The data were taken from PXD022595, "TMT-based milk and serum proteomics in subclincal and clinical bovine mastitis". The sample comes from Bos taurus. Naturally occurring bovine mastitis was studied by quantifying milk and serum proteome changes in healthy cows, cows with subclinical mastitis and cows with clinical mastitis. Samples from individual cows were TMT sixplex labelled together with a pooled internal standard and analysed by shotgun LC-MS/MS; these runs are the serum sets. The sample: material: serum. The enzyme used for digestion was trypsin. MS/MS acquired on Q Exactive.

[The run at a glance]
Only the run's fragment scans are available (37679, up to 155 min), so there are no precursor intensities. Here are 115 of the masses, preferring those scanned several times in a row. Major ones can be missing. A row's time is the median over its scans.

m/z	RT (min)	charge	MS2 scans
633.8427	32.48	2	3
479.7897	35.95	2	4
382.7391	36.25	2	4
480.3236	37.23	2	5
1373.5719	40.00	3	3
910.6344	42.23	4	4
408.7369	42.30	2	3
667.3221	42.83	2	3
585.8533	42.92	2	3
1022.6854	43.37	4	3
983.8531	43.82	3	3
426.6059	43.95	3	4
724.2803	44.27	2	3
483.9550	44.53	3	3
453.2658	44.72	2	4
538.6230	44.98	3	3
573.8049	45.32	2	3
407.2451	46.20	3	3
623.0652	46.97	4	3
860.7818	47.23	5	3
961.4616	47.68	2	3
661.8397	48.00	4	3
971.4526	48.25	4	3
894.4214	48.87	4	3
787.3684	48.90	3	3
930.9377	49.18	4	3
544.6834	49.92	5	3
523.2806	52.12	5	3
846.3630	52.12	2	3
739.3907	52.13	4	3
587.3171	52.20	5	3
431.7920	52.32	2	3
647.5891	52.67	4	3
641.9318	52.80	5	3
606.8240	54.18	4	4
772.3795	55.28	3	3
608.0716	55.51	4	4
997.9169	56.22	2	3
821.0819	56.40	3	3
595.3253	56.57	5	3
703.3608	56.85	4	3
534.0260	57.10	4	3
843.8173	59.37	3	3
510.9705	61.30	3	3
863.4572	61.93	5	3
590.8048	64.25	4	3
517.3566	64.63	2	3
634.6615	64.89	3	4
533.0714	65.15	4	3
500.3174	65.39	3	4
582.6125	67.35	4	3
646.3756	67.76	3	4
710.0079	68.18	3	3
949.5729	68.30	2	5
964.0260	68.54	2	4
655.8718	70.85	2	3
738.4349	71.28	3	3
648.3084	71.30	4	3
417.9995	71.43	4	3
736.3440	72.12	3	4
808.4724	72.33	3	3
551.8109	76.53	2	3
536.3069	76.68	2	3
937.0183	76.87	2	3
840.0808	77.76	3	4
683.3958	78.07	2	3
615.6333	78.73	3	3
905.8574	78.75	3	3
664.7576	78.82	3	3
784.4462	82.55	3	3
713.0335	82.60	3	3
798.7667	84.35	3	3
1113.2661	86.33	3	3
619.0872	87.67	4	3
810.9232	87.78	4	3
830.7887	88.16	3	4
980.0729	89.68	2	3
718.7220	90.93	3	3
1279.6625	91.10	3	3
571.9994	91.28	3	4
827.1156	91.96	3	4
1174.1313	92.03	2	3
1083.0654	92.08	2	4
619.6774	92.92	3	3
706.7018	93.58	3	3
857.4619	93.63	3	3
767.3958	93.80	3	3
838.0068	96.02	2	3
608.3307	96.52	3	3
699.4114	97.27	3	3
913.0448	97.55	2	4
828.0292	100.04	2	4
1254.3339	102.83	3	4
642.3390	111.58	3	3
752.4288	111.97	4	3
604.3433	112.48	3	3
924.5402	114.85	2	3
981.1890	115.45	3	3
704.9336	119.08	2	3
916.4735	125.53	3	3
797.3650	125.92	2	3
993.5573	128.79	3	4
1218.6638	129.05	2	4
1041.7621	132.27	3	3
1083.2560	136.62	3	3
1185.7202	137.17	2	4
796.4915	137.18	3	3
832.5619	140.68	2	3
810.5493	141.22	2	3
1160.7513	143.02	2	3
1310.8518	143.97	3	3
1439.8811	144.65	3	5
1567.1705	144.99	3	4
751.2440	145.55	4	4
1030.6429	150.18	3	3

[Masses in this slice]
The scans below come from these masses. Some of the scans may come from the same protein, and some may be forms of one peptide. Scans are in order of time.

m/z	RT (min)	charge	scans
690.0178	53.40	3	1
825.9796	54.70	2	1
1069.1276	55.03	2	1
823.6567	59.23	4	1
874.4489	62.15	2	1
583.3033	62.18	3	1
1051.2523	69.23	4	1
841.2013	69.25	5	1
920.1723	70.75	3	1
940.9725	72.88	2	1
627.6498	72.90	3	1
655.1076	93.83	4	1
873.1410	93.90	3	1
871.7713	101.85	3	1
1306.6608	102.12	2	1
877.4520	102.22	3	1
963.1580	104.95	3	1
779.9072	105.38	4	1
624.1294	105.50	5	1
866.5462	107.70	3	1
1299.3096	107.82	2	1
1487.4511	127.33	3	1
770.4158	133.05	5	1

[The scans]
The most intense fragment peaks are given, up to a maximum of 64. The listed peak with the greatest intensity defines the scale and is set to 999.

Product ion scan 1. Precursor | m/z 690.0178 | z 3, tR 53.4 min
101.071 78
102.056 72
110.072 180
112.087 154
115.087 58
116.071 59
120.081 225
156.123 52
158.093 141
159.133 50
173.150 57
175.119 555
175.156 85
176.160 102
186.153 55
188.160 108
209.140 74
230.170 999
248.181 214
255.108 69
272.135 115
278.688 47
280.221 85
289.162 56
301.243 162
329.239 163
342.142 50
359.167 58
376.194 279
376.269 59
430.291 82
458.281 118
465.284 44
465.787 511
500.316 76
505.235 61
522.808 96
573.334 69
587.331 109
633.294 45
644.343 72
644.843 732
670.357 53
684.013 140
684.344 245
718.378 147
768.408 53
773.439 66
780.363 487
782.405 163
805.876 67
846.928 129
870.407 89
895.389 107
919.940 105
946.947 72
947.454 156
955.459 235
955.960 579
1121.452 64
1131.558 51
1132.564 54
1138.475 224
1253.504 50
Marked peaks: 175.119 -> y1 +R, 289.162 -> y2 +N, 376.194 -> y3 +S, 505.235 -> y4 +E, 633.294 -> y5 +Q, 780.363 -> y6 +F, 895.389 -> y7 +D, 1138.475 -> y9 +NE, 1253.504 -> y10 +D, 870.407 -> y12^2 +EK(+229.16), 329.239 -> b1 +(+229.16)-V, 458.281 -> b2 +E, 465.787 -> b4^2 +K(+229.16)D, 522.808 -> b5^2 +N, 587.331 -> b6^2 +E, 644.843 -> b7^2 +D, 718.378 -> b8^2 +F, 782.405 -> b9^2 +Q, 846.928 -> b10^2 +E, 158.093 -> y1-17, 272.135 -> y2-17, 359.167 -> y3-17, 1121.452 -> y9-17, 301.243 -> a1, 430.291 -> a2, 684.013 -> precursor-18^3, 684.344 -> precursor-17^3, 101.071 -> immonium Q, 102.056 -> immonium E, 112.087 -> immonium R-17, 120.081 -> immonium F, 230.170 -> tag ion
Possible peptides:
1. (+229.16)-VEK(+229.16)DNEDFQESNR [firm, 99%]
Source protein: ferroxidase (CP, A0A3Q1NJB1)

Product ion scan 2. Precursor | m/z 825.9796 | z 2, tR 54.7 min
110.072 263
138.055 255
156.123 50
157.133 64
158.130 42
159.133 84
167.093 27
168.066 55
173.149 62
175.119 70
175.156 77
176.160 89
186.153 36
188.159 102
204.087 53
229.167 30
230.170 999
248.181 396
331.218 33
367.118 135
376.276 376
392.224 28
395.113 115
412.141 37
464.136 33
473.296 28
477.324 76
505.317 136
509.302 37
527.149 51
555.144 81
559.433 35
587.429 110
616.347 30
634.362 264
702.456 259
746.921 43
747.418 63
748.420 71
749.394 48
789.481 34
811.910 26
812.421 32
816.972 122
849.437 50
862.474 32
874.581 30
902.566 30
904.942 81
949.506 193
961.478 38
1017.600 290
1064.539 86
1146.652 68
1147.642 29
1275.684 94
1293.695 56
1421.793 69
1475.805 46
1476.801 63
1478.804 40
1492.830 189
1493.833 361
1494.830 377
Marked peaks: 376.276 -> y1 +K(+229.16), 505.317 -> y2 +E, 634.362 -> y3 +E, 749.394 -> y4 +D, 862.474 -> y5 +L, 949.506 -> y6 +S, 1064.539 -> y7 +D, 587.429 -> b1 +(+229.16)-K(+229.16), 702.456 -> b2 +D, 789.481 -> b3 +S, 902.566 -> b4 +L, 1017.600 -> b5 +D, 509.302 -> b5^2, 1146.652 -> b6 +E, 1275.684 -> b7 +E, 616.347 -> y3-18, 559.433 -> a1, 874.581 -> a4, 816.972 -> precursor-18^2, 230.170 -> tag ion
Possible peptides:
1. (+229.16)-K(+229.16)DSLDEEK(+229.16) [firm, 99%]
Source protein: ferroxidase (CP, A0A3Q1NJB1)

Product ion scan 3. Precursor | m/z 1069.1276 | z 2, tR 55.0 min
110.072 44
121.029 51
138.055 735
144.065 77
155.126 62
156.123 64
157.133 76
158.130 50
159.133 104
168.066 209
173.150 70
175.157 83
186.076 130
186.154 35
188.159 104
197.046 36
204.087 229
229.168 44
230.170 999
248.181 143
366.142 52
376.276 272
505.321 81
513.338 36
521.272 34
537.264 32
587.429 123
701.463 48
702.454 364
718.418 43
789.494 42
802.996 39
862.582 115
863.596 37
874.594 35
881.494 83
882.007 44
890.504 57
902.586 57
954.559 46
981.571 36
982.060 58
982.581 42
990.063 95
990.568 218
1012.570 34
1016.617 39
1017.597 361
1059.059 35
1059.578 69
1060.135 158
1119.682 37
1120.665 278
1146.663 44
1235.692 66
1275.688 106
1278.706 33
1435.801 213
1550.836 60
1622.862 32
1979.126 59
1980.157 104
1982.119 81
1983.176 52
Compared with scan 2, this peptide measures about 486.30 Da heavier. Shared peaks include scan 2's b2, b3, b4, b5, b6, b7, y1 and y2. Moved by the same mass: that scan's y3 to 1120.665 (y5 here), y4 to 1235.692 (y6 here), y6 to 1435.801 (y8 here), y7 to 1550.836 (y9 here).
Marked peaks: 376.276 -> y1 +K(+229.16), 505.321 -> y2 +E, 862.582 -> y3 +K(+229.16), 1120.665 -> y5 +EE, 1235.692 -> y6 +D, 1435.801 -> y8 +SL, 718.418 -> y8^2, 1550.836 -> y9 +D, 587.429 -> b1 +(+229.16)-K(+229.16), 702.454 -> b2 +D, 789.494 -> b3 +S, 902.586 -> b4 +L, 1017.597 -> b5 +D, 1146.663 -> b6 +E, 1275.688 -> b7 +E, 881.494 -> b9^2 +K(+229.16)E, 1060.135 -> precursor-18^2, 230.170 -> tag ion
Possible peptides:
1. (+229.16)-K(+229.16)DSLDEEK(+229.16)EK(+229.16) [firm, 99%]
Source protein: ferroxidase (CP, A0A3Q1NJB1)

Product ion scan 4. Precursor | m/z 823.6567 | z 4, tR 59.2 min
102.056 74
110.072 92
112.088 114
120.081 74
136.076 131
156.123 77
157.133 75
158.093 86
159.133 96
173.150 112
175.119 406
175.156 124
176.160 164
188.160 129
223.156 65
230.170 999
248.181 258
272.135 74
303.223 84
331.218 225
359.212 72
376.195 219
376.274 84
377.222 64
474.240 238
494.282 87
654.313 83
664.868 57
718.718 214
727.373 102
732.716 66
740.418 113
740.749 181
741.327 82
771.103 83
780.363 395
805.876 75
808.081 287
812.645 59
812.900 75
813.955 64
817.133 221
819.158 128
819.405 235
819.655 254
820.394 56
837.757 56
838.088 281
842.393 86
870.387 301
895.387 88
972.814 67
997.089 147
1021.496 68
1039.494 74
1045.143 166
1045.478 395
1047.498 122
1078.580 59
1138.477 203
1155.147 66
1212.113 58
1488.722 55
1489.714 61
Compared with scan 1, the neutral mass is about 1223.57 Da heavier. Shared peaks include that scan's y1, y3, y6, y7 and y9.
Marked peaks: 175.119 -> y1 +R, 376.195 -> y3 +SN, 780.363 -> y6 +FQE, 895.387 -> y7 +D, 1138.477 -> y9 +NE, 732.716 -> y14^3, 808.081 -> y16^3 +PE, 331.218 -> b1 +(+229.16)-T, 494.282 -> b2 +Y, 654.313 -> b3 +C(+57.02), 870.387 -> b5 +SE, 727.373 -> b8^2 +PEK(+229.16), 718.718 -> b12^3, 838.088 -> b15^3 +NED, 972.814 -> b18^3 +FQE, 158.093 -> y1-17, 272.135 -> y2-17, 303.223 -> a1, 842.393 -> a5, 819.158 -> precursor-18^4, 819.405 -> precursor-17^4, 102.056 -> immonium E, 112.088 -> immonium R-17, 120.081 -> immonium F, 136.076 -> immonium Y, 230.170 -> tag ion, 819.655 -> precursor-17^4 13C
Possible peptides:
1. (+229.16)-TYC(+57.02)SEPEK(+229.16)VEK(+229.16)DNEDFQESNR [firm, 99%]
Source protein: ferroxidase (CP, A0A3Q1NJB1)

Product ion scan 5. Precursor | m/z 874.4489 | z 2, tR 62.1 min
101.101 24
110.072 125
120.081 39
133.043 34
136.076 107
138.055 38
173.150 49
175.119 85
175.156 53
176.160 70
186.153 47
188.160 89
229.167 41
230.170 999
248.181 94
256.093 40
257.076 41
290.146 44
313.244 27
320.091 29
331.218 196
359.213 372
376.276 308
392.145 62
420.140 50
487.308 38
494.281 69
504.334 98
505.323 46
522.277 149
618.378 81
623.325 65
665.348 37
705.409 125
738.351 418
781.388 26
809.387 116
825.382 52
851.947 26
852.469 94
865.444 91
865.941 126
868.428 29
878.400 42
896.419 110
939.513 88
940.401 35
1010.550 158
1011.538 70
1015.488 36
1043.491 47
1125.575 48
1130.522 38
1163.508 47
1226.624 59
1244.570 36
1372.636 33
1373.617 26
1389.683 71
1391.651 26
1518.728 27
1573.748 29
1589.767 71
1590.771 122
Marked peaks: 376.276 -> y1 +K(+229.16), 504.334 -> y2 +Q, 618.378 -> y3 +N, 705.409 -> y4 +S, 939.513 -> y6 +SF, 1010.550 -> y7 +A, 1125.575 -> y8 +D, 1226.624 -> y9 +T, 1389.683 -> y10 +Y, 359.213 -> b1 +(+229.16)-E, 522.277 -> b2 +Y, 623.325 -> b3 +T, 738.351 -> b4 +D, 809.387 -> b5 +A, 896.419 -> b6 +S, 1043.491 -> b7 +F, 1130.522 -> b8 +S, 1244.570 -> b9 +N, 487.308 -> y2-17, 331.218 -> a1, 494.281 -> a2, 781.388 -> a5, 868.428 -> a6, 1015.488 -> a7, 865.444 -> precursor-18^2, 865.941 -> precursor-17^2, 120.081 -> immonium F, 136.076 -> immonium Y, 230.170 -> tag ion
Possible peptides:
1. (+229.16)-EYTDASFSNQK(+229.16) [firm, 99%]
Source protein: ferroxidase (CP, A0A3Q1NJB1)

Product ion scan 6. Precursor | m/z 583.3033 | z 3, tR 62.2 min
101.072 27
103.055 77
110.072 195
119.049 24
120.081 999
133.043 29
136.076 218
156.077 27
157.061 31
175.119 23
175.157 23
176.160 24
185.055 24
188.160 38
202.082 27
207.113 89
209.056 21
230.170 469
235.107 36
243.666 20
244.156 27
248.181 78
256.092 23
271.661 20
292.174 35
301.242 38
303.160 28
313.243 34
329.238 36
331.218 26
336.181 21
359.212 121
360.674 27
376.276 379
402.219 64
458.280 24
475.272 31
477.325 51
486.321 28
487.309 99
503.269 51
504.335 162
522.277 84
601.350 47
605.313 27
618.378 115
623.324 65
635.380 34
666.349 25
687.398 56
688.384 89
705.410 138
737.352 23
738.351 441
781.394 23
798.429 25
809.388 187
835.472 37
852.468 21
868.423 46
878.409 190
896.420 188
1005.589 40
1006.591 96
Same neutral mass as scan 5, at another charge and at about the same time. The peaks in common include scan 5's b3, b4, b5, b6, y1, y2, y3 and y4.
Marked peaks: 376.276 -> y1 +K(+229.16), 504.335 -> y2 +Q, 618.378 -> y3 +N, 705.410 -> y4 +S, 359.212 -> b1 +(+229.16)-E, 522.277 -> b2 +Y, 623.324 -> b3 +T, 738.351 -> b4 +D, 809.388 -> b5 +A, 896.420 -> b6 +S, 486.321 -> y2-18, 487.309 -> y2-17, 244.156 -> y2-17^2, 601.350 -> y3-17, 687.398 -> y4-18, 688.384 -> y4-17, 605.313 -> b3-18, 878.409 -> b6-18, 331.218 -> a1, 781.394 -> a5, 868.423 -> a6, 202.082 -> int(SN), 207.113 -> int(SF-28), 235.107 -> int(SF), 101.072 -> immonium Q, 120.081 -> immonium F, 136.076 -> immonium Y, 230.170 -> tag ion
Possible peptides:
1. (+229.16)-EYTDASFSNQK(+229.16) [firm, 99%]
Source protein: ferroxidase (CP, A0A3Q1NJB1)

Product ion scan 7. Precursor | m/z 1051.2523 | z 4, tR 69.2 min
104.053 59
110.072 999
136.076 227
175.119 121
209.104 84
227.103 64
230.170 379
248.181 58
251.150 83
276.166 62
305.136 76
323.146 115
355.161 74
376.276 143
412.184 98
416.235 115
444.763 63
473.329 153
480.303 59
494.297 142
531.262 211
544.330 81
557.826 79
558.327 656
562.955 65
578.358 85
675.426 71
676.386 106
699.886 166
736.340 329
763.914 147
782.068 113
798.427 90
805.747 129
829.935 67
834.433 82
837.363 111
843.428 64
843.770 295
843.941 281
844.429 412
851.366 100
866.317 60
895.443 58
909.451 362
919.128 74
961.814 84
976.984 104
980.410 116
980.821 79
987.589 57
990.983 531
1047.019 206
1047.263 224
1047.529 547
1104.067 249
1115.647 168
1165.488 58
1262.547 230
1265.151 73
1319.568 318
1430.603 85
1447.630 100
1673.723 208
Marked peaks: 175.119 -> y1 +R, 276.166 -> y2 +T, 736.340 -> y6, 851.366 -> y7 +D, 980.410 -> y8 +E, 1165.488 -> y10 +GQ, 1262.547 -> y11 +P, 1319.568 -> y12 +G, 1447.630 -> y13 +Q, 1673.723 -> y15 +PE, 837.363 -> y15^2, 416.235 -> b2 +(+229.16)-AD, 531.262 -> b3 +D, 444.763 -> b4^2 +K(+229.16), 987.589 -> b5 +V, 494.297 -> b5^2, 1115.647 -> b6 +Q, 558.327 -> b6^2, 699.886 -> b9^2 +PGE, 763.914 -> b10^2 +Q, 909.451 -> b12^2 +C(+57.02)M, 990.983 -> b13^2 +Y, 1047.529 -> b14^2 +I, 1104.067 -> b15^2 +L, 782.068 -> b16^3 +H, 805.747 -> b17^3 +A, 919.128 -> b20^3 +NPE, 961.814 -> b21^3 +Q, 980.821 -> b22^3 +G, 1430.603 -> y13-17, 209.104 -> int(HA), 227.103 -> int(PE), 251.150 -> int(LH), 323.146 -> int(HAN), 355.161 -> int(PEQ), 412.184 -> int(QPGE), 104.053 -> immonium M, 110.072 -> immonium H, 136.076 -> immonium Y, 230.170 -> tag ion
Possible peptides:
1. (+229.16)-ADDK(+229.16)VQPGEQC(+57.02)MYILHANPEQGPGQEDSNC(+57.02)VTR [firm, 99%]
Source protein: ferroxidase (CP, A0A3Q1NJB1)

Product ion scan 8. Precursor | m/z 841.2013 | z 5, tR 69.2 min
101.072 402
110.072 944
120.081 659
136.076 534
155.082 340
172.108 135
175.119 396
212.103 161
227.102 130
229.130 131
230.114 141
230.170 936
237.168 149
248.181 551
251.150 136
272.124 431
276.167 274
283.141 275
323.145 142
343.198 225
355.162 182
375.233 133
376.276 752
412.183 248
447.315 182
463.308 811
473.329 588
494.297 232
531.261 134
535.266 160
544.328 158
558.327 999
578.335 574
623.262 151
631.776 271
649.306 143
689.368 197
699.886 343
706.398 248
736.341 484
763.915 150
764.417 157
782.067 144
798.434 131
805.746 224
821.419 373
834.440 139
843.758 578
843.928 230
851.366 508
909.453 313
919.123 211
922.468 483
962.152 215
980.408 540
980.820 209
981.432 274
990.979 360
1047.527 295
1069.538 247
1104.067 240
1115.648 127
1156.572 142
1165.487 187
The same neutral mass as scan 7, in a different charge state and at about the same time. The peaks in common include that scan's b20^3, b22^3, y1, y2, y6, y7, y8 and y10.
Marked peaks: 175.119 -> y1 +R, 276.167 -> y2 +T, 375.233 -> y3 +V, 535.266 -> y4 +C(+57.02), 649.306 -> y5 +N, 736.341 -> y6 +S, 851.366 -> y7 +D, 980.408 -> y8 +E, 1165.487 -> y10 +GQ, 631.776 -> y11^2 +P, 531.261 -> b3 +(+229.16)-ADD, 494.297 -> b5^2 +K(+229.16)V, 1115.648 -> b6 +Q, 558.327 -> b6^2, 699.886 -> b9^2 +PGE, 763.915 -> b10^2 +Q, 843.928 -> b11^2 +C(+57.02), 909.453 -> b12^2 +M, 990.979 -> b13^2 +Y, 1047.527 -> b14^2 +I, 1104.067 -> b15^2 +L, 782.067 -> b16^3 +H, 805.746 -> b17^3 +A, 843.758 -> b18^3 +N, 919.123 -> b20^3 +PE, 980.820 -> b22^3 +QG, 623.262 -> y11-17^2, 155.082 -> int(PG), 212.103 -> int(NP), 227.102 -> int(PE), 251.150 -> int(LH), 283.141 -> int(QPG), 323.145 -> int(HAN), 355.162 -> int(PEQ), 412.183 -> int(QPGE), 101.072 -> immonium Q, 110.072 -> immonium H, 136.076 -> immonium Y, 230.170 -> tag ion, 764.417 -> b10^2 13C
Possible peptides:
1. (+229.16)-ADDK(+229.16)VQPGEQC(+57.02)MYILHANPEQGPGQEDSNC(+57.02)VTR [firm, 99%]
Source protein: ferroxidase (CP, A0A3Q1NJB1)

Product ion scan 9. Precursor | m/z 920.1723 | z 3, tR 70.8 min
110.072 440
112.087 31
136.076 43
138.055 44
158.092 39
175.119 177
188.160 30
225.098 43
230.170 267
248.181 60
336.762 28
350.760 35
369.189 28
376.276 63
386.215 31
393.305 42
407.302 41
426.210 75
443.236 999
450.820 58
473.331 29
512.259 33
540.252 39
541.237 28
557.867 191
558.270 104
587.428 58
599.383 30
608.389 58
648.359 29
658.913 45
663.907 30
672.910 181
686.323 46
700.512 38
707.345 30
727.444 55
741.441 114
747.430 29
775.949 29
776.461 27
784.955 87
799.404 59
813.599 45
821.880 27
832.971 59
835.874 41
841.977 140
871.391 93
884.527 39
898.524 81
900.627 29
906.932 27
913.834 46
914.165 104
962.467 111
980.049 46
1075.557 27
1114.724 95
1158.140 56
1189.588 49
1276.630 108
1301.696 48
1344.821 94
Marked peaks: 175.119 -> y1 +R, 386.215 -> y3 +PN, 443.236 -> y4 +G, 686.323 -> y6 +QN(+0.98), 799.404 -> y7 +L, 962.467 -> y8 +Y, 1075.557 -> y9 +I, 1189.588 -> y10 +N, 1276.630 -> y11 +S, 707.345 -> y12^2 +H, 587.428 -> b1 +(+229.16)-K(+229.16), 700.512 -> b2 +L, 350.760 -> b2^2, 813.599 -> b3 +I, 407.302 -> b3^2, 900.627 -> b4 +S, 450.820 -> b4^2, 1114.724 -> b6 +VD, 557.867 -> b6^2, 608.389 -> b7^2 +T, 1344.821 -> b8 +E, 672.910 -> b8^2, 741.441 -> b9^2 +H, 784.955 -> b10^2 +S, 841.977 -> b11^2 +N, 898.524 -> b12^2 +I, 980.049 -> b13^2 +Y, 1158.140 -> b16^2 +LQN(+0.98), 158.092 -> y1-17, 369.189 -> y3-17, 426.210 -> y4-17, 541.237 -> y5-17, 871.391 -> y15-17^2, 599.383 -> b7-18^2, 663.907 -> b8-18^2, 775.949 -> b10-18^2, 832.971 -> b11-18^2, 913.834 -> precursor-18^3, 914.165 -> precursor-17^3, 225.098 -> int(HS), 110.072 -> immonium H, 112.087 -> immonium R-17, 136.076 -> immonium Y, 230.170 -> tag ion
Possible peptides:
1. (+229.16)-K(+229.16)LISVDTEHSNIYLQN(+0.98)GPNR with an M+1 precursor [good, 90%]
Source protein: ferroxidase (CP, A0A3Q1NJB1)

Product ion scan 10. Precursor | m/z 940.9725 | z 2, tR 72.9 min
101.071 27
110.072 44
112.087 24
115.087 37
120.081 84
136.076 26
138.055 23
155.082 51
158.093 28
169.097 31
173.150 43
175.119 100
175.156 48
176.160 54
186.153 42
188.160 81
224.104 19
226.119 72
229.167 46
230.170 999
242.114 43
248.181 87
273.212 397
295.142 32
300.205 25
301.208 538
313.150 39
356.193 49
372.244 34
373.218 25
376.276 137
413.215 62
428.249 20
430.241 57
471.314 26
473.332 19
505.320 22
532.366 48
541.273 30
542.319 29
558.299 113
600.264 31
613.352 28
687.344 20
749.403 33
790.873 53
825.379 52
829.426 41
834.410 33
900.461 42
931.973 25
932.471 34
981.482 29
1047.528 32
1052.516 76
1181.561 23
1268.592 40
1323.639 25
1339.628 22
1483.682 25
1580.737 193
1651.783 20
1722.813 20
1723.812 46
Marked peaks: 175.119 -> y1 +R, 373.218 -> y3 +PT, 430.241 -> y4 +G, 558.299 -> y5 +Q, 687.344 -> y6 +E, 834.410 -> y7 +F, 981.482 -> y8 +F, 1052.516 -> y9 +A, 1181.561 -> y10 +E, 1268.592 -> y11 +S, 1339.628 -> y12 +A, 1483.682 -> y14 +GS, 1580.737 -> y15 +P, 790.873 -> y15^2, 301.208 -> b1 +(+229.16)-A, 542.319 -> b4 +PGS, 613.352 -> b5 +A, 829.426 -> b7 +SE, 900.461 -> b8 +A, 1047.528 -> b9 +F, 1323.639 -> b11 +FE, 158.093 -> y1-17, 356.193 -> y3-17, 413.215 -> y4-17, 541.273 -> y5-17, 273.212 -> a1, 931.973 -> precursor-18^2, 155.082 -> int(PG), 224.104 -> int(PGS-18), 242.114 -> int(PGS), 295.142 -> int(FF), 313.150 -> int(PGSA), 101.071 -> immonium Q, 112.087 -> immonium R-17, 120.081 -> immonium F, 230.170 -> tag ion, 932.471 -> precursor-18^2 13C
Possible peptides:
1. (+229.16)-APGSASEAFFEQGPTR [firm, 99%]
Source protein: ferroxidase (CP, A0A3Q1NJB1)

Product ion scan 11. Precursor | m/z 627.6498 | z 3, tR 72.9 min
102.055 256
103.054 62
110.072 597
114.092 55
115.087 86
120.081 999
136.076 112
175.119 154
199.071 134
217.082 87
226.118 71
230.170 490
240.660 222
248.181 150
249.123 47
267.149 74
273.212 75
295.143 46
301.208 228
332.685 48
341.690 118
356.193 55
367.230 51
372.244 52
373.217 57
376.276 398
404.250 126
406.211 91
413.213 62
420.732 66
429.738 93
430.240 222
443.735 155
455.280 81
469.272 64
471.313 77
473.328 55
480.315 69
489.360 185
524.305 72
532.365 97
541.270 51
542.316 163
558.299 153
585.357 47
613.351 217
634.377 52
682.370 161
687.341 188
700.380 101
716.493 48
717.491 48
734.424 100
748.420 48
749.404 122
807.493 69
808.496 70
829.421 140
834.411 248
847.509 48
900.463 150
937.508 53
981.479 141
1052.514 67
The same neutral mass as scan 10, in a different charge state and at about the same time. The peaks in common include scan 10's y1, y3, y4, y5, y6, y7, y8 and y9.
Marked peaks: 175.119 -> y1 +R, 373.217 -> y3 +PT, 430.240 -> y4 +G, 558.299 -> y5 +Q, 687.341 -> y6 +E, 834.411 -> y7 +F, 981.479 -> y8 +F, 1052.514 -> y9 +A, 301.208 -> b1 +(+229.16)-A, 455.280 -> b3 +PG, 542.316 -> b4 +S, 613.351 -> b5 +A, 700.380 -> b6 +S, 829.421 -> b7 +E, 900.463 -> b8 +A, 356.193 -> y3-17, 413.213 -> y4-17, 541.270 -> y5-17, 524.305 -> b4-18, 682.370 -> b6-18, 273.212 -> a1, 585.357 -> a5, 199.071 -> int(SE-18), 217.082 -> int(SE), 267.149 -> int(FF-28), 295.143 -> int(FF), 102.055 -> immonium E, 120.081 -> immonium F, 230.170 -> tag ion
Possible peptides:
1. (+229.16)-APGSASEAFFEQGPTR [firm, 99%]
Source protein: ferroxidase (CP, A0A3Q1NJB1)

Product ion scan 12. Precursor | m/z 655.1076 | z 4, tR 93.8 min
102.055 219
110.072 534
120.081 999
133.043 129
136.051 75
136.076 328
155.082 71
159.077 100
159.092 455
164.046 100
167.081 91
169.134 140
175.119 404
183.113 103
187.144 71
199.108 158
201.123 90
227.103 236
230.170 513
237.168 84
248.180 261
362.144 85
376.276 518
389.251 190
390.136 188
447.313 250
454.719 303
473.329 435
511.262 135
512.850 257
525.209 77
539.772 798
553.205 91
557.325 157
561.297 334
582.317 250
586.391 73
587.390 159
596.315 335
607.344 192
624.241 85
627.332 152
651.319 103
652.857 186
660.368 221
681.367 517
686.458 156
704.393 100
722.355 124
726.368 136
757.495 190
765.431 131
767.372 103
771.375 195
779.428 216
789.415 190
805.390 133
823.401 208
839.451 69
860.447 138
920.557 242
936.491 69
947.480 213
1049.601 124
Marked peaks: 175.119 -> y1 +R, 389.251 -> y3 +TI, 561.297 -> y5 +GD, 660.368 -> y6 +V, 789.415 -> y7 +E, 860.447 -> y8 +A, 947.480 -> y9 +S, 771.375 -> b5, 454.719 -> b6^2 +H, 511.262 -> b7^2 +L, 539.772 -> b8^2 +G, 596.315 -> b9^2 +I, 652.857 -> b10^2 +L, 681.367 -> b11^2 +G, 779.428 -> b13^2 +PV, 102.055 -> immonium E, 110.072 -> immonium H, 230.170 -> tag ion
Possible peptides:
1. (+229.16)-GPEEEHLGILGPVISAEVGDTIR [firm, 99%]
Source protein: ferroxidase (CP, A0A3Q1NJB1)

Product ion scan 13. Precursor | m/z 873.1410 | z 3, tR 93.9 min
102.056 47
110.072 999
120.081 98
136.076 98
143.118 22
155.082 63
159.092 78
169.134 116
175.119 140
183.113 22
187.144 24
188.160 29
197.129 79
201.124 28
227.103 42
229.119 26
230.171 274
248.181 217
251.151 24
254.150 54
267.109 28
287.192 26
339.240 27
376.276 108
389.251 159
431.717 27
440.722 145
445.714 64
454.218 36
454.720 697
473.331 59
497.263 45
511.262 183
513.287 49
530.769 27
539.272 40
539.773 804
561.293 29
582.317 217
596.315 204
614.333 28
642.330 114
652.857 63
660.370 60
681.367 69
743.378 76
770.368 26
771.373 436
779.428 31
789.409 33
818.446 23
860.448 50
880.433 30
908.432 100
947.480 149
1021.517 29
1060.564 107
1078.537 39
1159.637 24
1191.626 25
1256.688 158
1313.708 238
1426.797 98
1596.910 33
Same neutral mass as scan 12, at another charge and at about the same time. Recurring here: that scan's b11^2, b13^2, y1, y3, y6, y7, y8 and y9.
Marked peaks: 175.119 -> y1 +R, 389.251 -> y3 +TI, 660.370 -> y6 +VGD, 789.409 -> y7 +E, 860.448 -> y8 +A, 947.480 -> y9 +S, 1060.564 -> y10 +I, 1159.637 -> y11 +V, 1256.688 -> y12 +P, 1313.708 -> y13 +G, 1426.797 -> y14 +L, 1596.910 -> y16 +GI, 287.192 -> b1 +(+229.16)-G, 513.287 -> b3 +PE, 642.330 -> b4 +E, 771.373 -> b5 +E, 908.432 -> b6 +H, 454.720 -> b6^2, 1021.517 -> b7 +L, 511.262 -> b7^2, 1078.537 -> b8 +G, 539.773 -> b8^2, 1191.626 -> b9 +I, 596.315 -> b9^2, 652.857 -> b10^2 +L, 681.367 -> b11^2 +G, 779.428 -> b13^2 +PV, 445.714 -> b6-18^2, 530.769 -> b8-18^2, 614.333 -> a4, 743.378 -> a5, 880.433 -> a6, 155.082 -> int(GP), 169.134 -> int(PV-28), 183.113 -> int(IS-18), 197.129 -> int(PV), 201.124 -> int(IS), 227.103 -> int(PE), 229.119 -> int(EV), 251.151 -> int(HL), 254.150 -> int(GPV), 267.109 -> int(EH), 102.056 -> immonium E, 110.072 -> immonium H, 230.171 -> tag ion
Possible peptides:
1. (+229.16)-GPEEEHLGILGPVISAEVGDTIR [firm, 99%]
Source protein: ferroxidase (CP, A0A3Q1NJB1)

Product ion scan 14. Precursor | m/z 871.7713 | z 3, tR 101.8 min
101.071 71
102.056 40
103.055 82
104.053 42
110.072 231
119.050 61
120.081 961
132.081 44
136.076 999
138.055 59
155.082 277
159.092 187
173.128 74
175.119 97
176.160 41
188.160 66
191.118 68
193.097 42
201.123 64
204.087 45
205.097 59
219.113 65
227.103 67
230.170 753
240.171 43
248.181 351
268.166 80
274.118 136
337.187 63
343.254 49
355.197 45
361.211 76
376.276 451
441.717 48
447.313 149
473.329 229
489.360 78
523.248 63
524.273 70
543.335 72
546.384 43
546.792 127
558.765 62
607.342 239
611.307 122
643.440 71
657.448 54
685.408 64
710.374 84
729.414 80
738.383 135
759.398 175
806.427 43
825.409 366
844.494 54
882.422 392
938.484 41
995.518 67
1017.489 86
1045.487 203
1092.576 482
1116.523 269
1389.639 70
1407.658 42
Marked peaks: 376.276 -> y1 +K(+229.16), 447.313 -> y2 +A, 607.342 -> y3 +C(+57.02), 738.383 -> y4 +M, 995.518 -> y7 +GLS, 1092.576 -> y8 +P, 546.792 -> y8^2, 361.211 -> b1 +(+229.16)-M, 524.273 -> b2 +Y, 611.307 -> b3 +S, 710.374 -> b4 +V, 825.409 -> b5 +N(+0.98), 882.422 -> b6 +G, 1045.487 -> b7 +Y, 1116.523 -> b8 +A, 1407.658 -> b11 +FGS, 1389.639 -> b11-18, 1017.489 -> a7, 155.082 -> int(PG), 173.128 -> int(SL-28), 191.118 -> int(AF-28), 201.123 -> int(SL), 205.097 -> int(FG), 219.113 -> int(AF), 268.166 -> int(LPG), 355.197 -> int(GSLP), 104.053 -> immonium M, 120.081 -> immonium F, 136.076 -> immonium Y, 230.170 -> tag ion
Possible peptides:
1. (+229.16)-MYSVN(+0.98)GYAFGSLPGLSMC(+57.02)AK(+229.16) with an M+1 precursor [good, 90%]
Source protein: ferroxidase (CP, A0A3Q1NJB1)

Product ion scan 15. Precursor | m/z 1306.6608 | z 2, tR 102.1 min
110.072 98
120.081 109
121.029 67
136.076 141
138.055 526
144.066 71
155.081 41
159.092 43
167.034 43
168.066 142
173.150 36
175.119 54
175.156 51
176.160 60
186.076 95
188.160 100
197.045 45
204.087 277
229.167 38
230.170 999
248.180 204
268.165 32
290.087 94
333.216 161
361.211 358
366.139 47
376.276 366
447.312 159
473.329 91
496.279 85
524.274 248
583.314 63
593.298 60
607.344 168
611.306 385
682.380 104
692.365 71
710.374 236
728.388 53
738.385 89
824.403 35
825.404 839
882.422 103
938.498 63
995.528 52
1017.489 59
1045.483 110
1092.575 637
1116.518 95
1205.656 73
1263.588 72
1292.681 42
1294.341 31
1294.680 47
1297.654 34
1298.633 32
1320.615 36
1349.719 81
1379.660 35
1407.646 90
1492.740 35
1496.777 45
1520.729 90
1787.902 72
Marked peaks: 376.276 -> y1 +K(+229.16), 447.312 -> y2 +A, 607.344 -> y3 +C(+57.02), 738.385 -> y4 +M, 938.498 -> y6 +LS, 995.528 -> y7 +G, 1092.575 -> y8 +P, 1205.656 -> y9 +L, 1292.681 -> y10 +S, 1349.719 -> y11 +G, 1496.777 -> y12 +F, 361.211 -> b1 +(+229.16)-M, 524.274 -> b2 +Y, 611.306 -> b3 +S, 710.374 -> b4 +V, 825.404 -> b5 +N(+0.98), 882.422 -> b6 +G, 1045.483 -> b7 +Y, 1116.518 -> b8 +A, 1263.588 -> b9 +F, 1320.615 -> b10 +G, 1407.646 -> b11 +S, 1520.729 -> b12 +L, 1787.902 -> b15 +PGL, 593.298 -> b3-18, 692.365 -> b4-18, 333.216 -> a1, 496.279 -> a2, 583.314 -> a3, 682.380 -> a4, 1017.489 -> a7, 1492.740 -> a12, 1297.654 -> precursor-18^2, 155.081 -> int(PG), 268.165 -> int(LPG), 120.081 -> immonium F, 136.076 -> immonium Y, 230.170 -> tag ion
Possible peptides:
1. (+229.16)-MYSVN(+0.98)GYAFGSLPGLSMC(+57.02)AK(+229.16) [good, 95%]
Source protein: ferroxidase (CP, A0A3Q1NJB1)

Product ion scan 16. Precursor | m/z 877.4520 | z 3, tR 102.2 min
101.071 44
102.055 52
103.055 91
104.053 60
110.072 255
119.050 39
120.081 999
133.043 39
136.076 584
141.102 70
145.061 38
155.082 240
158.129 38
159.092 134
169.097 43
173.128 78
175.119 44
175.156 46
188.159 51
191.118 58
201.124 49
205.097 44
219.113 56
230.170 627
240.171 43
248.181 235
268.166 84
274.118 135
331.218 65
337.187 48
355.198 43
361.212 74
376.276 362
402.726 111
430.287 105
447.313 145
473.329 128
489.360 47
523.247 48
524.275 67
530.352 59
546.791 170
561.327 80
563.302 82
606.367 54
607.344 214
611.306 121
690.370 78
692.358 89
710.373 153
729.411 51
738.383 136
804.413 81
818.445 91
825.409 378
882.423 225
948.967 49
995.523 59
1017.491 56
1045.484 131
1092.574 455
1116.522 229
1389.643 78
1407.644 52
Marked peaks: 376.276 -> y1 +K(+229.16), 447.313 -> y2 +A, 607.344 -> y3 +C(+57.02), 738.383 -> y4 +M, 825.409 -> y5 +S, 995.523 -> y7 +GL, 361.212 -> b1 +(+229.16)-M, 524.275 -> b2 +Y, 611.306 -> b3 +S, 710.373 -> b4 +V, 430.287 -> y2-17, 692.358 -> b4-18, 1389.643 -> b11-17, 145.061 -> int(GS), 173.128 -> int(SL-28), 191.118 -> int(AF-28), 201.124 -> int(SL), 205.097 -> int(FG), 219.113 -> int(AF), 104.053 -> immonium M, 120.081 -> immonium F, 133.043 -> immonium C(cam), 136.076 -> immonium Y, 230.170 -> tag ion
Possible peptides:
1. (+229.16)-MYSVNGYAFGSLP(+15.99)GLSMC(+57.02)AK(+229.16) with an M+3 precursor [good, 85%]
2. anything else [speculative, 15%]
Source protein: ferroxidase (CP, A0A3Q1NJB1)

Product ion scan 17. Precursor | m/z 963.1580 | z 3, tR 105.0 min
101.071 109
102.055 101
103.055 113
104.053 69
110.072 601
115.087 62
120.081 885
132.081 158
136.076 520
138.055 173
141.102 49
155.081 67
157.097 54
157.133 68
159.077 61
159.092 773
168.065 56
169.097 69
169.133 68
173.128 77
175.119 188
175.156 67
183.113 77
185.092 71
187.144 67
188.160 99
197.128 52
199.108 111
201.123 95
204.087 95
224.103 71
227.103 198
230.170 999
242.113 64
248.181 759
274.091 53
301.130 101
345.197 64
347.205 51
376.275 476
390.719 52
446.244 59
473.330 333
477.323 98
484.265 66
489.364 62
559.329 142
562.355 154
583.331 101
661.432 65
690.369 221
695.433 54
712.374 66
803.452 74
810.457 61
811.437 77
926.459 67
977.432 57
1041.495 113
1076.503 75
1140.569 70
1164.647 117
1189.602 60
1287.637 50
Marked peaks: 376.275 -> y1 +K(+229.16), 477.323 -> y2 +T, 695.433 -> y4 +AF, 810.457 -> y5 +D, 1164.647 -> y9, 301.130 -> b2 +HY, 977.432 -> b8, 1076.503 -> b9 +V, 1189.602 -> b10 +I, 224.103 -> int(PSG-18), 242.113 -> int(PSG), 102.055 -> immonium E, 110.072 -> immonium H, 120.081 -> immonium F, 136.076 -> immonium Y, 159.092 -> immonium W, 230.170 -> tag ion
Possible peptides:
1. HYYIAAEEVIWNYAPSGIDAFTK(+229.16) [fair, 65%]
2. anything else [speculative, 35%]
Source protein: ferroxidase (CP, A0A3Q1NJB1), if the peptide is right

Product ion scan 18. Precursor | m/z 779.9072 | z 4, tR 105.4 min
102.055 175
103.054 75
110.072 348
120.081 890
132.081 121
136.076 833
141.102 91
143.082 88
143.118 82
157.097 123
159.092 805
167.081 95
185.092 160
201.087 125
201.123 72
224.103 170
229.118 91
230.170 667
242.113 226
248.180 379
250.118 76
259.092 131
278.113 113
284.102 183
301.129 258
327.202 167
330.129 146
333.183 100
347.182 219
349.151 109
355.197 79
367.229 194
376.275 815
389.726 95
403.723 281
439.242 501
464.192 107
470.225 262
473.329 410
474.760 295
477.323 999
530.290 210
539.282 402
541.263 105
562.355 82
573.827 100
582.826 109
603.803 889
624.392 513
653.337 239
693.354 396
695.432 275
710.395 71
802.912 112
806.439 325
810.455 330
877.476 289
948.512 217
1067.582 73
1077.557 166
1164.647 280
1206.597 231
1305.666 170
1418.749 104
Marked peaks: 376.275 -> y1 +K(+229.16), 477.323 -> y2 +T, 624.392 -> y3 +F, 695.432 -> y4 +A, 810.455 -> y5 +D, 1164.647 -> y9, 582.826 -> y9^2, 367.229 -> b1 +(+229.16)-H, 530.290 -> b2 +Y, 693.354 -> b3 +Y, 347.182 -> b3^2, 806.439 -> b4 +I, 403.723 -> b4^2, 877.476 -> b5 +A, 439.242 -> b5^2, 948.512 -> b6 +A, 474.760 -> b6^2, 1077.557 -> b7 +E, 539.282 -> b7^2, 1206.597 -> b8 +E, 603.803 -> b8^2, 1305.666 -> b9 +V, 653.337 -> b9^2, 1418.749 -> b10 +I, 802.912 -> b11^2 +W, 143.082 -> int(AA), 157.097 -> int(PS-28), 167.081 -> int(PS-18), 185.092 -> int(PS), 201.087 -> int(AE), 201.123 -> int(EV-28), 224.103 -> int(PSG-18), 229.118 -> int(EV), 242.113 -> int(PSG), 250.118 -> int(NY-28), 259.092 -> int(EE), 278.113 -> int(NY), 301.129 -> int(WN), 330.129 -> int(AEE), 349.151 -> int(NYA), 355.197 -> int(PSGI), 464.192 -> int(WNY), 470.225 -> int(PSGID), 541.263 -> int(PSGIDA), 102.055 -> immonium E, 110.072 -> immonium H, 120.081 -> immonium F, 136.076 -> immonium Y, 159.092 -> immonium W, 230.170 -> tag ion
Possible peptides:
1. (+229.16)-HYYIAAEEVIWNYAPSGIDAFTK(+229.16) [firm, 99%]
Source protein: ferroxidase (CP, A0A3Q1NJB1)

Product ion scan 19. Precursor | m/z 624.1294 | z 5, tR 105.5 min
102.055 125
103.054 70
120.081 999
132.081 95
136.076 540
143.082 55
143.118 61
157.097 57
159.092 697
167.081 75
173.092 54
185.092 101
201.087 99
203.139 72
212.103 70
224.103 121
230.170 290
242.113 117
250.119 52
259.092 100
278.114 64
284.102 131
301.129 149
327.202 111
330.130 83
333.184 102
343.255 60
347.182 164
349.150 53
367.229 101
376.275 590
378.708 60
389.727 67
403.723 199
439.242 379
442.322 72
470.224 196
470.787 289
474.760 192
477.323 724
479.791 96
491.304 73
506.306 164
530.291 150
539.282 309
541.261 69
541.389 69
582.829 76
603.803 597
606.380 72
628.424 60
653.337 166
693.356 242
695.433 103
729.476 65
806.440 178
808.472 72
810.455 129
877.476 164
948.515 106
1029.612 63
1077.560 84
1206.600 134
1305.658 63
The same neutral mass as scan 18, at another charge and at about the same time. Shared peaks include scan 18's b8^2, b9, b9^2, y1, y2, y4, y5 and y9^2.
Marked peaks: 376.275 -> y1 +K(+229.16), 477.323 -> y2 +T, 695.433 -> y4 +AF, 810.455 -> y5 +D, 582.829 -> y9^2, 367.229 -> b1 +(+229.16)-H, 530.291 -> b2 +Y, 693.356 -> b3 +Y, 347.182 -> b3^2, 806.440 -> b4 +I, 403.723 -> b4^2, 877.476 -> b5 +A, 439.242 -> b5^2, 948.515 -> b6 +A, 474.760 -> b6^2, 1077.560 -> b7 +E, 539.282 -> b7^2, 1206.600 -> b8 +E, 603.803 -> b8^2, 1305.658 -> b9 +V, 653.337 -> b9^2, 606.380 -> y3-18, 143.082 -> int(AA), 157.097 -> int(PS-28), 167.081 -> int(PS-18), 173.092 -> int(AE-28), 185.092 -> int(PS), 201.087 -> int(AE), 224.103 -> int(PSG-18), 242.113 -> int(PSG), 250.119 -> int(NY-28), 259.092 -> int(EE), 278.114 -> int(NY), 301.129 -> int(WN), 330.130 -> int(AEE), 349.150 -> int(NYA), 470.224 -> int(PSGID), 541.261 -> int(PSGIDA), 102.055 -> immonium E, 120.081 -> immonium F, 136.076 -> immonium Y, 159.092 -> immonium W, 230.170 -> tag ion
Possible peptides:
1. (+229.16)-HYYIAAEEVIWNYAPSGIDAFTK(+229.16) [firm, 99%]
Source protein: ferroxidase (CP, A0A3Q1NJB1)

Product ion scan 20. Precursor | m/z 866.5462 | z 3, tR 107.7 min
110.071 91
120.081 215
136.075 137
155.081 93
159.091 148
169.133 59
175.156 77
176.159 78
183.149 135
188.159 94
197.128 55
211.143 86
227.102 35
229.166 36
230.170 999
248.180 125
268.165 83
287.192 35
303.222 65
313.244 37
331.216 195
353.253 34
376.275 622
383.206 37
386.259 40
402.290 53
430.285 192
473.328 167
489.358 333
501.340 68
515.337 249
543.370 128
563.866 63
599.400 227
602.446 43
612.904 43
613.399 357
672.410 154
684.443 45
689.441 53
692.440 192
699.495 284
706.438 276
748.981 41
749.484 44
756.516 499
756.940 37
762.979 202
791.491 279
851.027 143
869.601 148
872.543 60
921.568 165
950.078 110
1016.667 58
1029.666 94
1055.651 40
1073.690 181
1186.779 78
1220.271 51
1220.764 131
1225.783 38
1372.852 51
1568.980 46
Marked peaks: 376.275 -> y1 +K(+229.16), 489.358 -> y2 +I, 602.446 -> y3 +I, 699.495 -> y4 +P, 756.516 -> y5 +G, 869.601 -> y6 +L, 1016.667 -> y7 +F, 1073.690 -> y8 +G, 1186.779 -> y9 +L, 1372.852 -> y10 +W, 1568.980 -> y12 +PV, 331.216 -> b1 +(+229.16)-T, 430.285 -> b2 +V, 543.370 -> b3 +I, 672.410 -> b4 +E, 1029.666 -> b5 +K(+229.16), 515.337 -> b5^2, 563.866 -> b6^2 +P, 1225.783 -> b7 +V, 613.399 -> b7^2, 706.438 -> b8^2 +W, 762.979 -> b9^2 +L, 791.491 -> b10^2 +G, 921.568 -> b12^2 +FL, 950.078 -> b13^2 +G, 303.222 -> a1, 402.290 -> a2, 155.081 -> int(GP), 169.133 -> int(PV-28), 183.149 -> int(PI-28), 197.128 -> int(PV), 211.143 -> int(PI), 268.165 -> int(LGP), 383.206 -> int(PVW), 120.081 -> immonium F, 159.091 -> immonium W, 230.170 -> tag ion
Possible peptides:
1. (+229.16)-TVIEK(+229.16)PVWLGFLGPIIK(+229.16) [good, 90%]
Source protein: ferroxidase (CP, A0A3Q1NJB1)

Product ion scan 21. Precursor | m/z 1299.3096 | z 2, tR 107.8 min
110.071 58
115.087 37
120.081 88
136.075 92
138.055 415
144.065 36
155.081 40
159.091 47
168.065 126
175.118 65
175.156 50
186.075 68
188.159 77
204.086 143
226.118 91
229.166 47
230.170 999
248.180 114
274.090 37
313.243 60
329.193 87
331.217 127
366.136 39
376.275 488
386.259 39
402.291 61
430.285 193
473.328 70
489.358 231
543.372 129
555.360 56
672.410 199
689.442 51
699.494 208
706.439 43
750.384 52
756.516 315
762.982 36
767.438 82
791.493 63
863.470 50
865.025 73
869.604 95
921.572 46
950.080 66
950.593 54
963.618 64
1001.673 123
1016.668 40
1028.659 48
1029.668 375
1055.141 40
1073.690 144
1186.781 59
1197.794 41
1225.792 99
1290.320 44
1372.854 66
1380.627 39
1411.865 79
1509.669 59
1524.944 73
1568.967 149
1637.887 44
The same neutral mass as scan 20, at another charge and at about the same time. The peaks in common include that scan's y4, y5, y6, y7, y8, y9, y10 and y12.
Marked peaks: 376.275 -> y1 +K(+229.16), 489.358 -> y2 +I, 699.494 -> y4 +PI, 756.516 -> y5 +G, 869.604 -> y6 +L, 1016.668 -> y7 +F, 1073.690 -> y8 +G, 1186.781 -> y9 +L, 1372.854 -> y10 +W, 1568.967 -> y12 +PV, 963.618 -> y13^2 +K(+229.16), 331.217 -> b1 +(+229.16)-T, 430.285 -> b2 +V, 543.372 -> b3 +I, 672.410 -> b4 +E, 1029.668 -> b5 +K(+229.16), 1225.792 -> b7 +PV, 1411.865 -> b8 +W, 706.439 -> b8^2, 1524.944 -> b9 +L, 762.982 -> b9^2, 791.493 -> b10^2 +G, 865.025 -> b11^2 +F, 921.572 -> b12^2 +L, 950.080 -> b13^2 +G, 1055.141 -> b15^2 +PI, 402.291 -> a2, 1001.673 -> a5, 1197.794 -> a7, 1290.320 -> precursor-18^2, 155.081 -> int(GP), 120.081 -> immonium F, 159.091 -> immonium W, 230.170 -> tag ion
Possible peptides:
1. (+229.16)-TVIEK(+229.16)PVWLGFLGPIIK(+229.16) [good, 90%]
Source protein: ferroxidase (CP, A0A3Q1NJB1)

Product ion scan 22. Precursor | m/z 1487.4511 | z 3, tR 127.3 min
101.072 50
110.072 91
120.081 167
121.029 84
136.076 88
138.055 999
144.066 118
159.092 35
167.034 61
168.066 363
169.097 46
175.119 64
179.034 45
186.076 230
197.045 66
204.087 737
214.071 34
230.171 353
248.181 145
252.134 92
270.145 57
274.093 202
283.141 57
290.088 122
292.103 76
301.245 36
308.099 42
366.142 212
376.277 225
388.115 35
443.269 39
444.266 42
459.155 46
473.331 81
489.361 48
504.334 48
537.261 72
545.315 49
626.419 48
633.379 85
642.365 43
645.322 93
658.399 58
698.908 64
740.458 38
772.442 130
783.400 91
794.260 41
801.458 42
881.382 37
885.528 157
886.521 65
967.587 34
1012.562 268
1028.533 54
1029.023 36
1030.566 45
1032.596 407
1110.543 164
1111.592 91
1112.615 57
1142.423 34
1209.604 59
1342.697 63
Marked peaks: 376.277 -> y1 +K(+229.16), 489.361 -> y2 +L, 626.419 -> y3 +H, 740.458 -> y4 +N, 967.587 -> y6 +NL, 444.266 -> b2 +(+229.16)-VD, 545.315 -> b3 +T, 658.399 -> b4 +I, 772.442 -> b5 +N, 885.528 -> b6 +L, 1032.596 -> b7 +F, 1112.615 -> b8-17, 301.245 -> a1, 252.134 -> int(PAT-18), 270.145 -> int(PAT), 283.141 -> int(PGQ), 645.322 -> int(PATLFD), 101.072 -> immonium Q, 110.072 -> immonium H, 120.081 -> immonium F, 159.092 -> immonium W, 230.171 -> tag ion
Possible peptides:
1. (+229.16)-VDTINLFPATLFDALMVAQNPGQWMLSC(+57.02)QNLNHLK(+229.16) with an M+2 precursor [good, 85%]
2. anything else [speculative, 15%]
Source protein: ferroxidase (CP, A0A3Q1NJB1)

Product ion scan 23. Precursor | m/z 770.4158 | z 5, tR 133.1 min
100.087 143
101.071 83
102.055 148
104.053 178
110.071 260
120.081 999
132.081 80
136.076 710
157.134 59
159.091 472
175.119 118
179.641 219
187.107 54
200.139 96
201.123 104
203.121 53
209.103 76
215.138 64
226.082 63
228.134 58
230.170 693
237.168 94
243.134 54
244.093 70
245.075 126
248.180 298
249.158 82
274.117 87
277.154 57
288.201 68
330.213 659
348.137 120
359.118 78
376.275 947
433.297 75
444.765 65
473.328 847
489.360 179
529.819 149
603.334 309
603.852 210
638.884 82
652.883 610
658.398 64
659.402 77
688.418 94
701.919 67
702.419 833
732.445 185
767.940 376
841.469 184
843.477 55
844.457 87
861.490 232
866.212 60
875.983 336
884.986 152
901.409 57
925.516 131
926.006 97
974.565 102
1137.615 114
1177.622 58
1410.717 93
Marked peaks: 376.275 -> y1 +K(+229.16), 489.360 -> y2 +I, 732.445 -> y4 +EN, 861.490 -> y5 +E, 974.565 -> y6 +L, 529.819 -> b5^2, 652.883 -> b7^2 +FV, 702.419 -> b8^2 +V, 767.940 -> b9^2 +M, 841.469 -> b10^2 +F, 884.986 -> b11^2 +S, 843.477 -> y5-18, 844.457 -> y5-17, 875.983 -> b11-18^2, 925.516 -> b12-18^2, 926.006 -> b12-17^2, 187.107 -> int(SV), 200.139 -> int(NL-28), 201.123 -> int(LS), 215.138 -> int(LE-28), 226.082 -> int(EN-18), 228.134 -> int(NL), 243.134 -> int(LE), 244.093 -> int(EN), 245.075 -> int(DE), 249.158 -> int(YL-28), 274.117 -> int(SW), 277.154 -> int(YL), 359.118 -> int(DEN), 102.055 -> immonium E, 104.053 -> immonium M, 120.081 -> immonium F, 136.076 -> immonium Y, 159.091 -> immonium W, 230.170 -> tag ion
Possible peptides:
1. (+229.16)-NIDK(+229.16)EFVVMFSVVDENLSWYLEENIK(+229.16) [good, 90%]
Source protein: ferroxidase (CP, A0A3Q1NJB1)

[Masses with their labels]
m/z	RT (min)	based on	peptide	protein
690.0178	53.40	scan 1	(+229.16)-VEK(+229.16)DNEDFQESNR	ferroxidase (A0A3Q1NJB1)
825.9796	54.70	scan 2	(+229.16)-K(+229.16)DSLDEEK(+229.16)	ferroxidase (A0A3Q1NJB1)
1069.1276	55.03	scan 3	(+229.16)-K(+229.16)DSLDEEK(+229.16)EK(+229.16)	ferroxidase (A0A3Q1NJB1)
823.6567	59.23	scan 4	(+229.16)-TYC(+57.02)SEPEK(+229.16)VEK(+229.16)DNEDFQESNR	ferroxidase (A0A3Q1NJB1)
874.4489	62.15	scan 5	(+229.16)-EYTDASFSNQK(+229.16)	ferroxidase (A0A3Q1NJB1)
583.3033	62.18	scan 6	(+229.16)-EYTDASFSNQK(+229.16)	ferroxidase (A0A3Q1NJB1)
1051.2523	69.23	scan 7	(+229.16)-ADDK(+229.16)VQPGEQC(+57.02)MYILHANPEQGPGQEDSNC(+57.02)VTR	ferroxidase (A0A3Q1NJB1)
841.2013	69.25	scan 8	(+229.16)-ADDK(+229.16)VQPGEQC(+57.02)MYILHANPEQGPGQEDSNC(+57.02)VTR	ferroxidase (A0A3Q1NJB1)
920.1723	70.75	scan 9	(+229.16)-K(+229.16)LISVDTEHSNIYLQN(+0.98)GPNR with an M+1 precursor	ferroxidase (A0A3Q1NJB1)
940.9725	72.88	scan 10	(+229.16)-APGSASEAFFEQGPTR	ferroxidase (A0A3Q1NJB1)
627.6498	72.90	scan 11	(+229.16)-APGSASEAFFEQGPTR	ferroxidase (A0A3Q1NJB1)
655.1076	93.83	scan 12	(+229.16)-GPEEEHLGILGPVISAEVGDTIR	ferroxidase (A0A3Q1NJB1)
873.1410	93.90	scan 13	(+229.16)-GPEEEHLGILGPVISAEVGDTIR	ferroxidase (A0A3Q1NJB1)
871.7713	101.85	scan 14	(+229.16)-MYSVN(+0.98)GYAFGSLPGLSMC(+57.02)AK(+229.16) with an M+1 precursor	ferroxidase (A0A3Q1NJB1)
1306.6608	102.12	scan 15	(+229.16)-MYSVN(+0.98)GYAFGSLPGLSMC(+57.02)AK(+229.16)	ferroxidase (A0A3Q1NJB1)
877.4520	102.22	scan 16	(+229.16)-MYSVNGYAFGSLP(+15.99)GLSMC(+57.02)AK(+229.16) with an M+3 precursor	ferroxidase (A0A3Q1NJB1)
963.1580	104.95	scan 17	HYYIAAEEVIWNYAPSGIDAFTK(+229.16) (uncertain)	ferroxidase (A0A3Q1NJB1), if the peptide is right
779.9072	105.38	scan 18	(+229.16)-HYYIAAEEVIWNYAPSGIDAFTK(+229.16)	ferroxidase (A0A3Q1NJB1)
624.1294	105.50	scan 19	(+229.16)-HYYIAAEEVIWNYAPSGIDAFTK(+229.16)	ferroxidase (A0A3Q1NJB1)
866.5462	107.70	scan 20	(+229.16)-TVIEK(+229.16)PVWLGFLGPIIK(+229.16)	ferroxidase (A0A3Q1NJB1)
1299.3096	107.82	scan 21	(+229.16)-TVIEK(+229.16)PVWLGFLGPIIK(+229.16)	ferroxidase (A0A3Q1NJB1)
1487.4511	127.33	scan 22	(+229.16)-VDTINLFPATLFDALMVAQNPGQWMLSC(+57.02)QNLNHLK(+229.16) with an M+2 precursor	ferroxidase (A0A3Q1NJB1)
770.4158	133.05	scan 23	(+229.16)-NIDK(+229.16)EFVVMFSVVDENLSWYLEENIK(+229.16)	ferroxidase (A0A3Q1NJB1)

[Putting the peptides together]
- Scans 1, 2, 3, 4, 5, 6, 7, 8, 9, 10, 11, 12, 13, 14, 15, 16, 18, 19, 20, 21, 22 and 23: 14 peptides of ferroxidase (CP, A0A3Q1NJB1). These scans cover residues 43-62, 82-98, 145-177, 202-278, 311-345, 372-394, 399-414, 426-436 and 439-461 of its 1060 residues. Scan 17 may belong here too.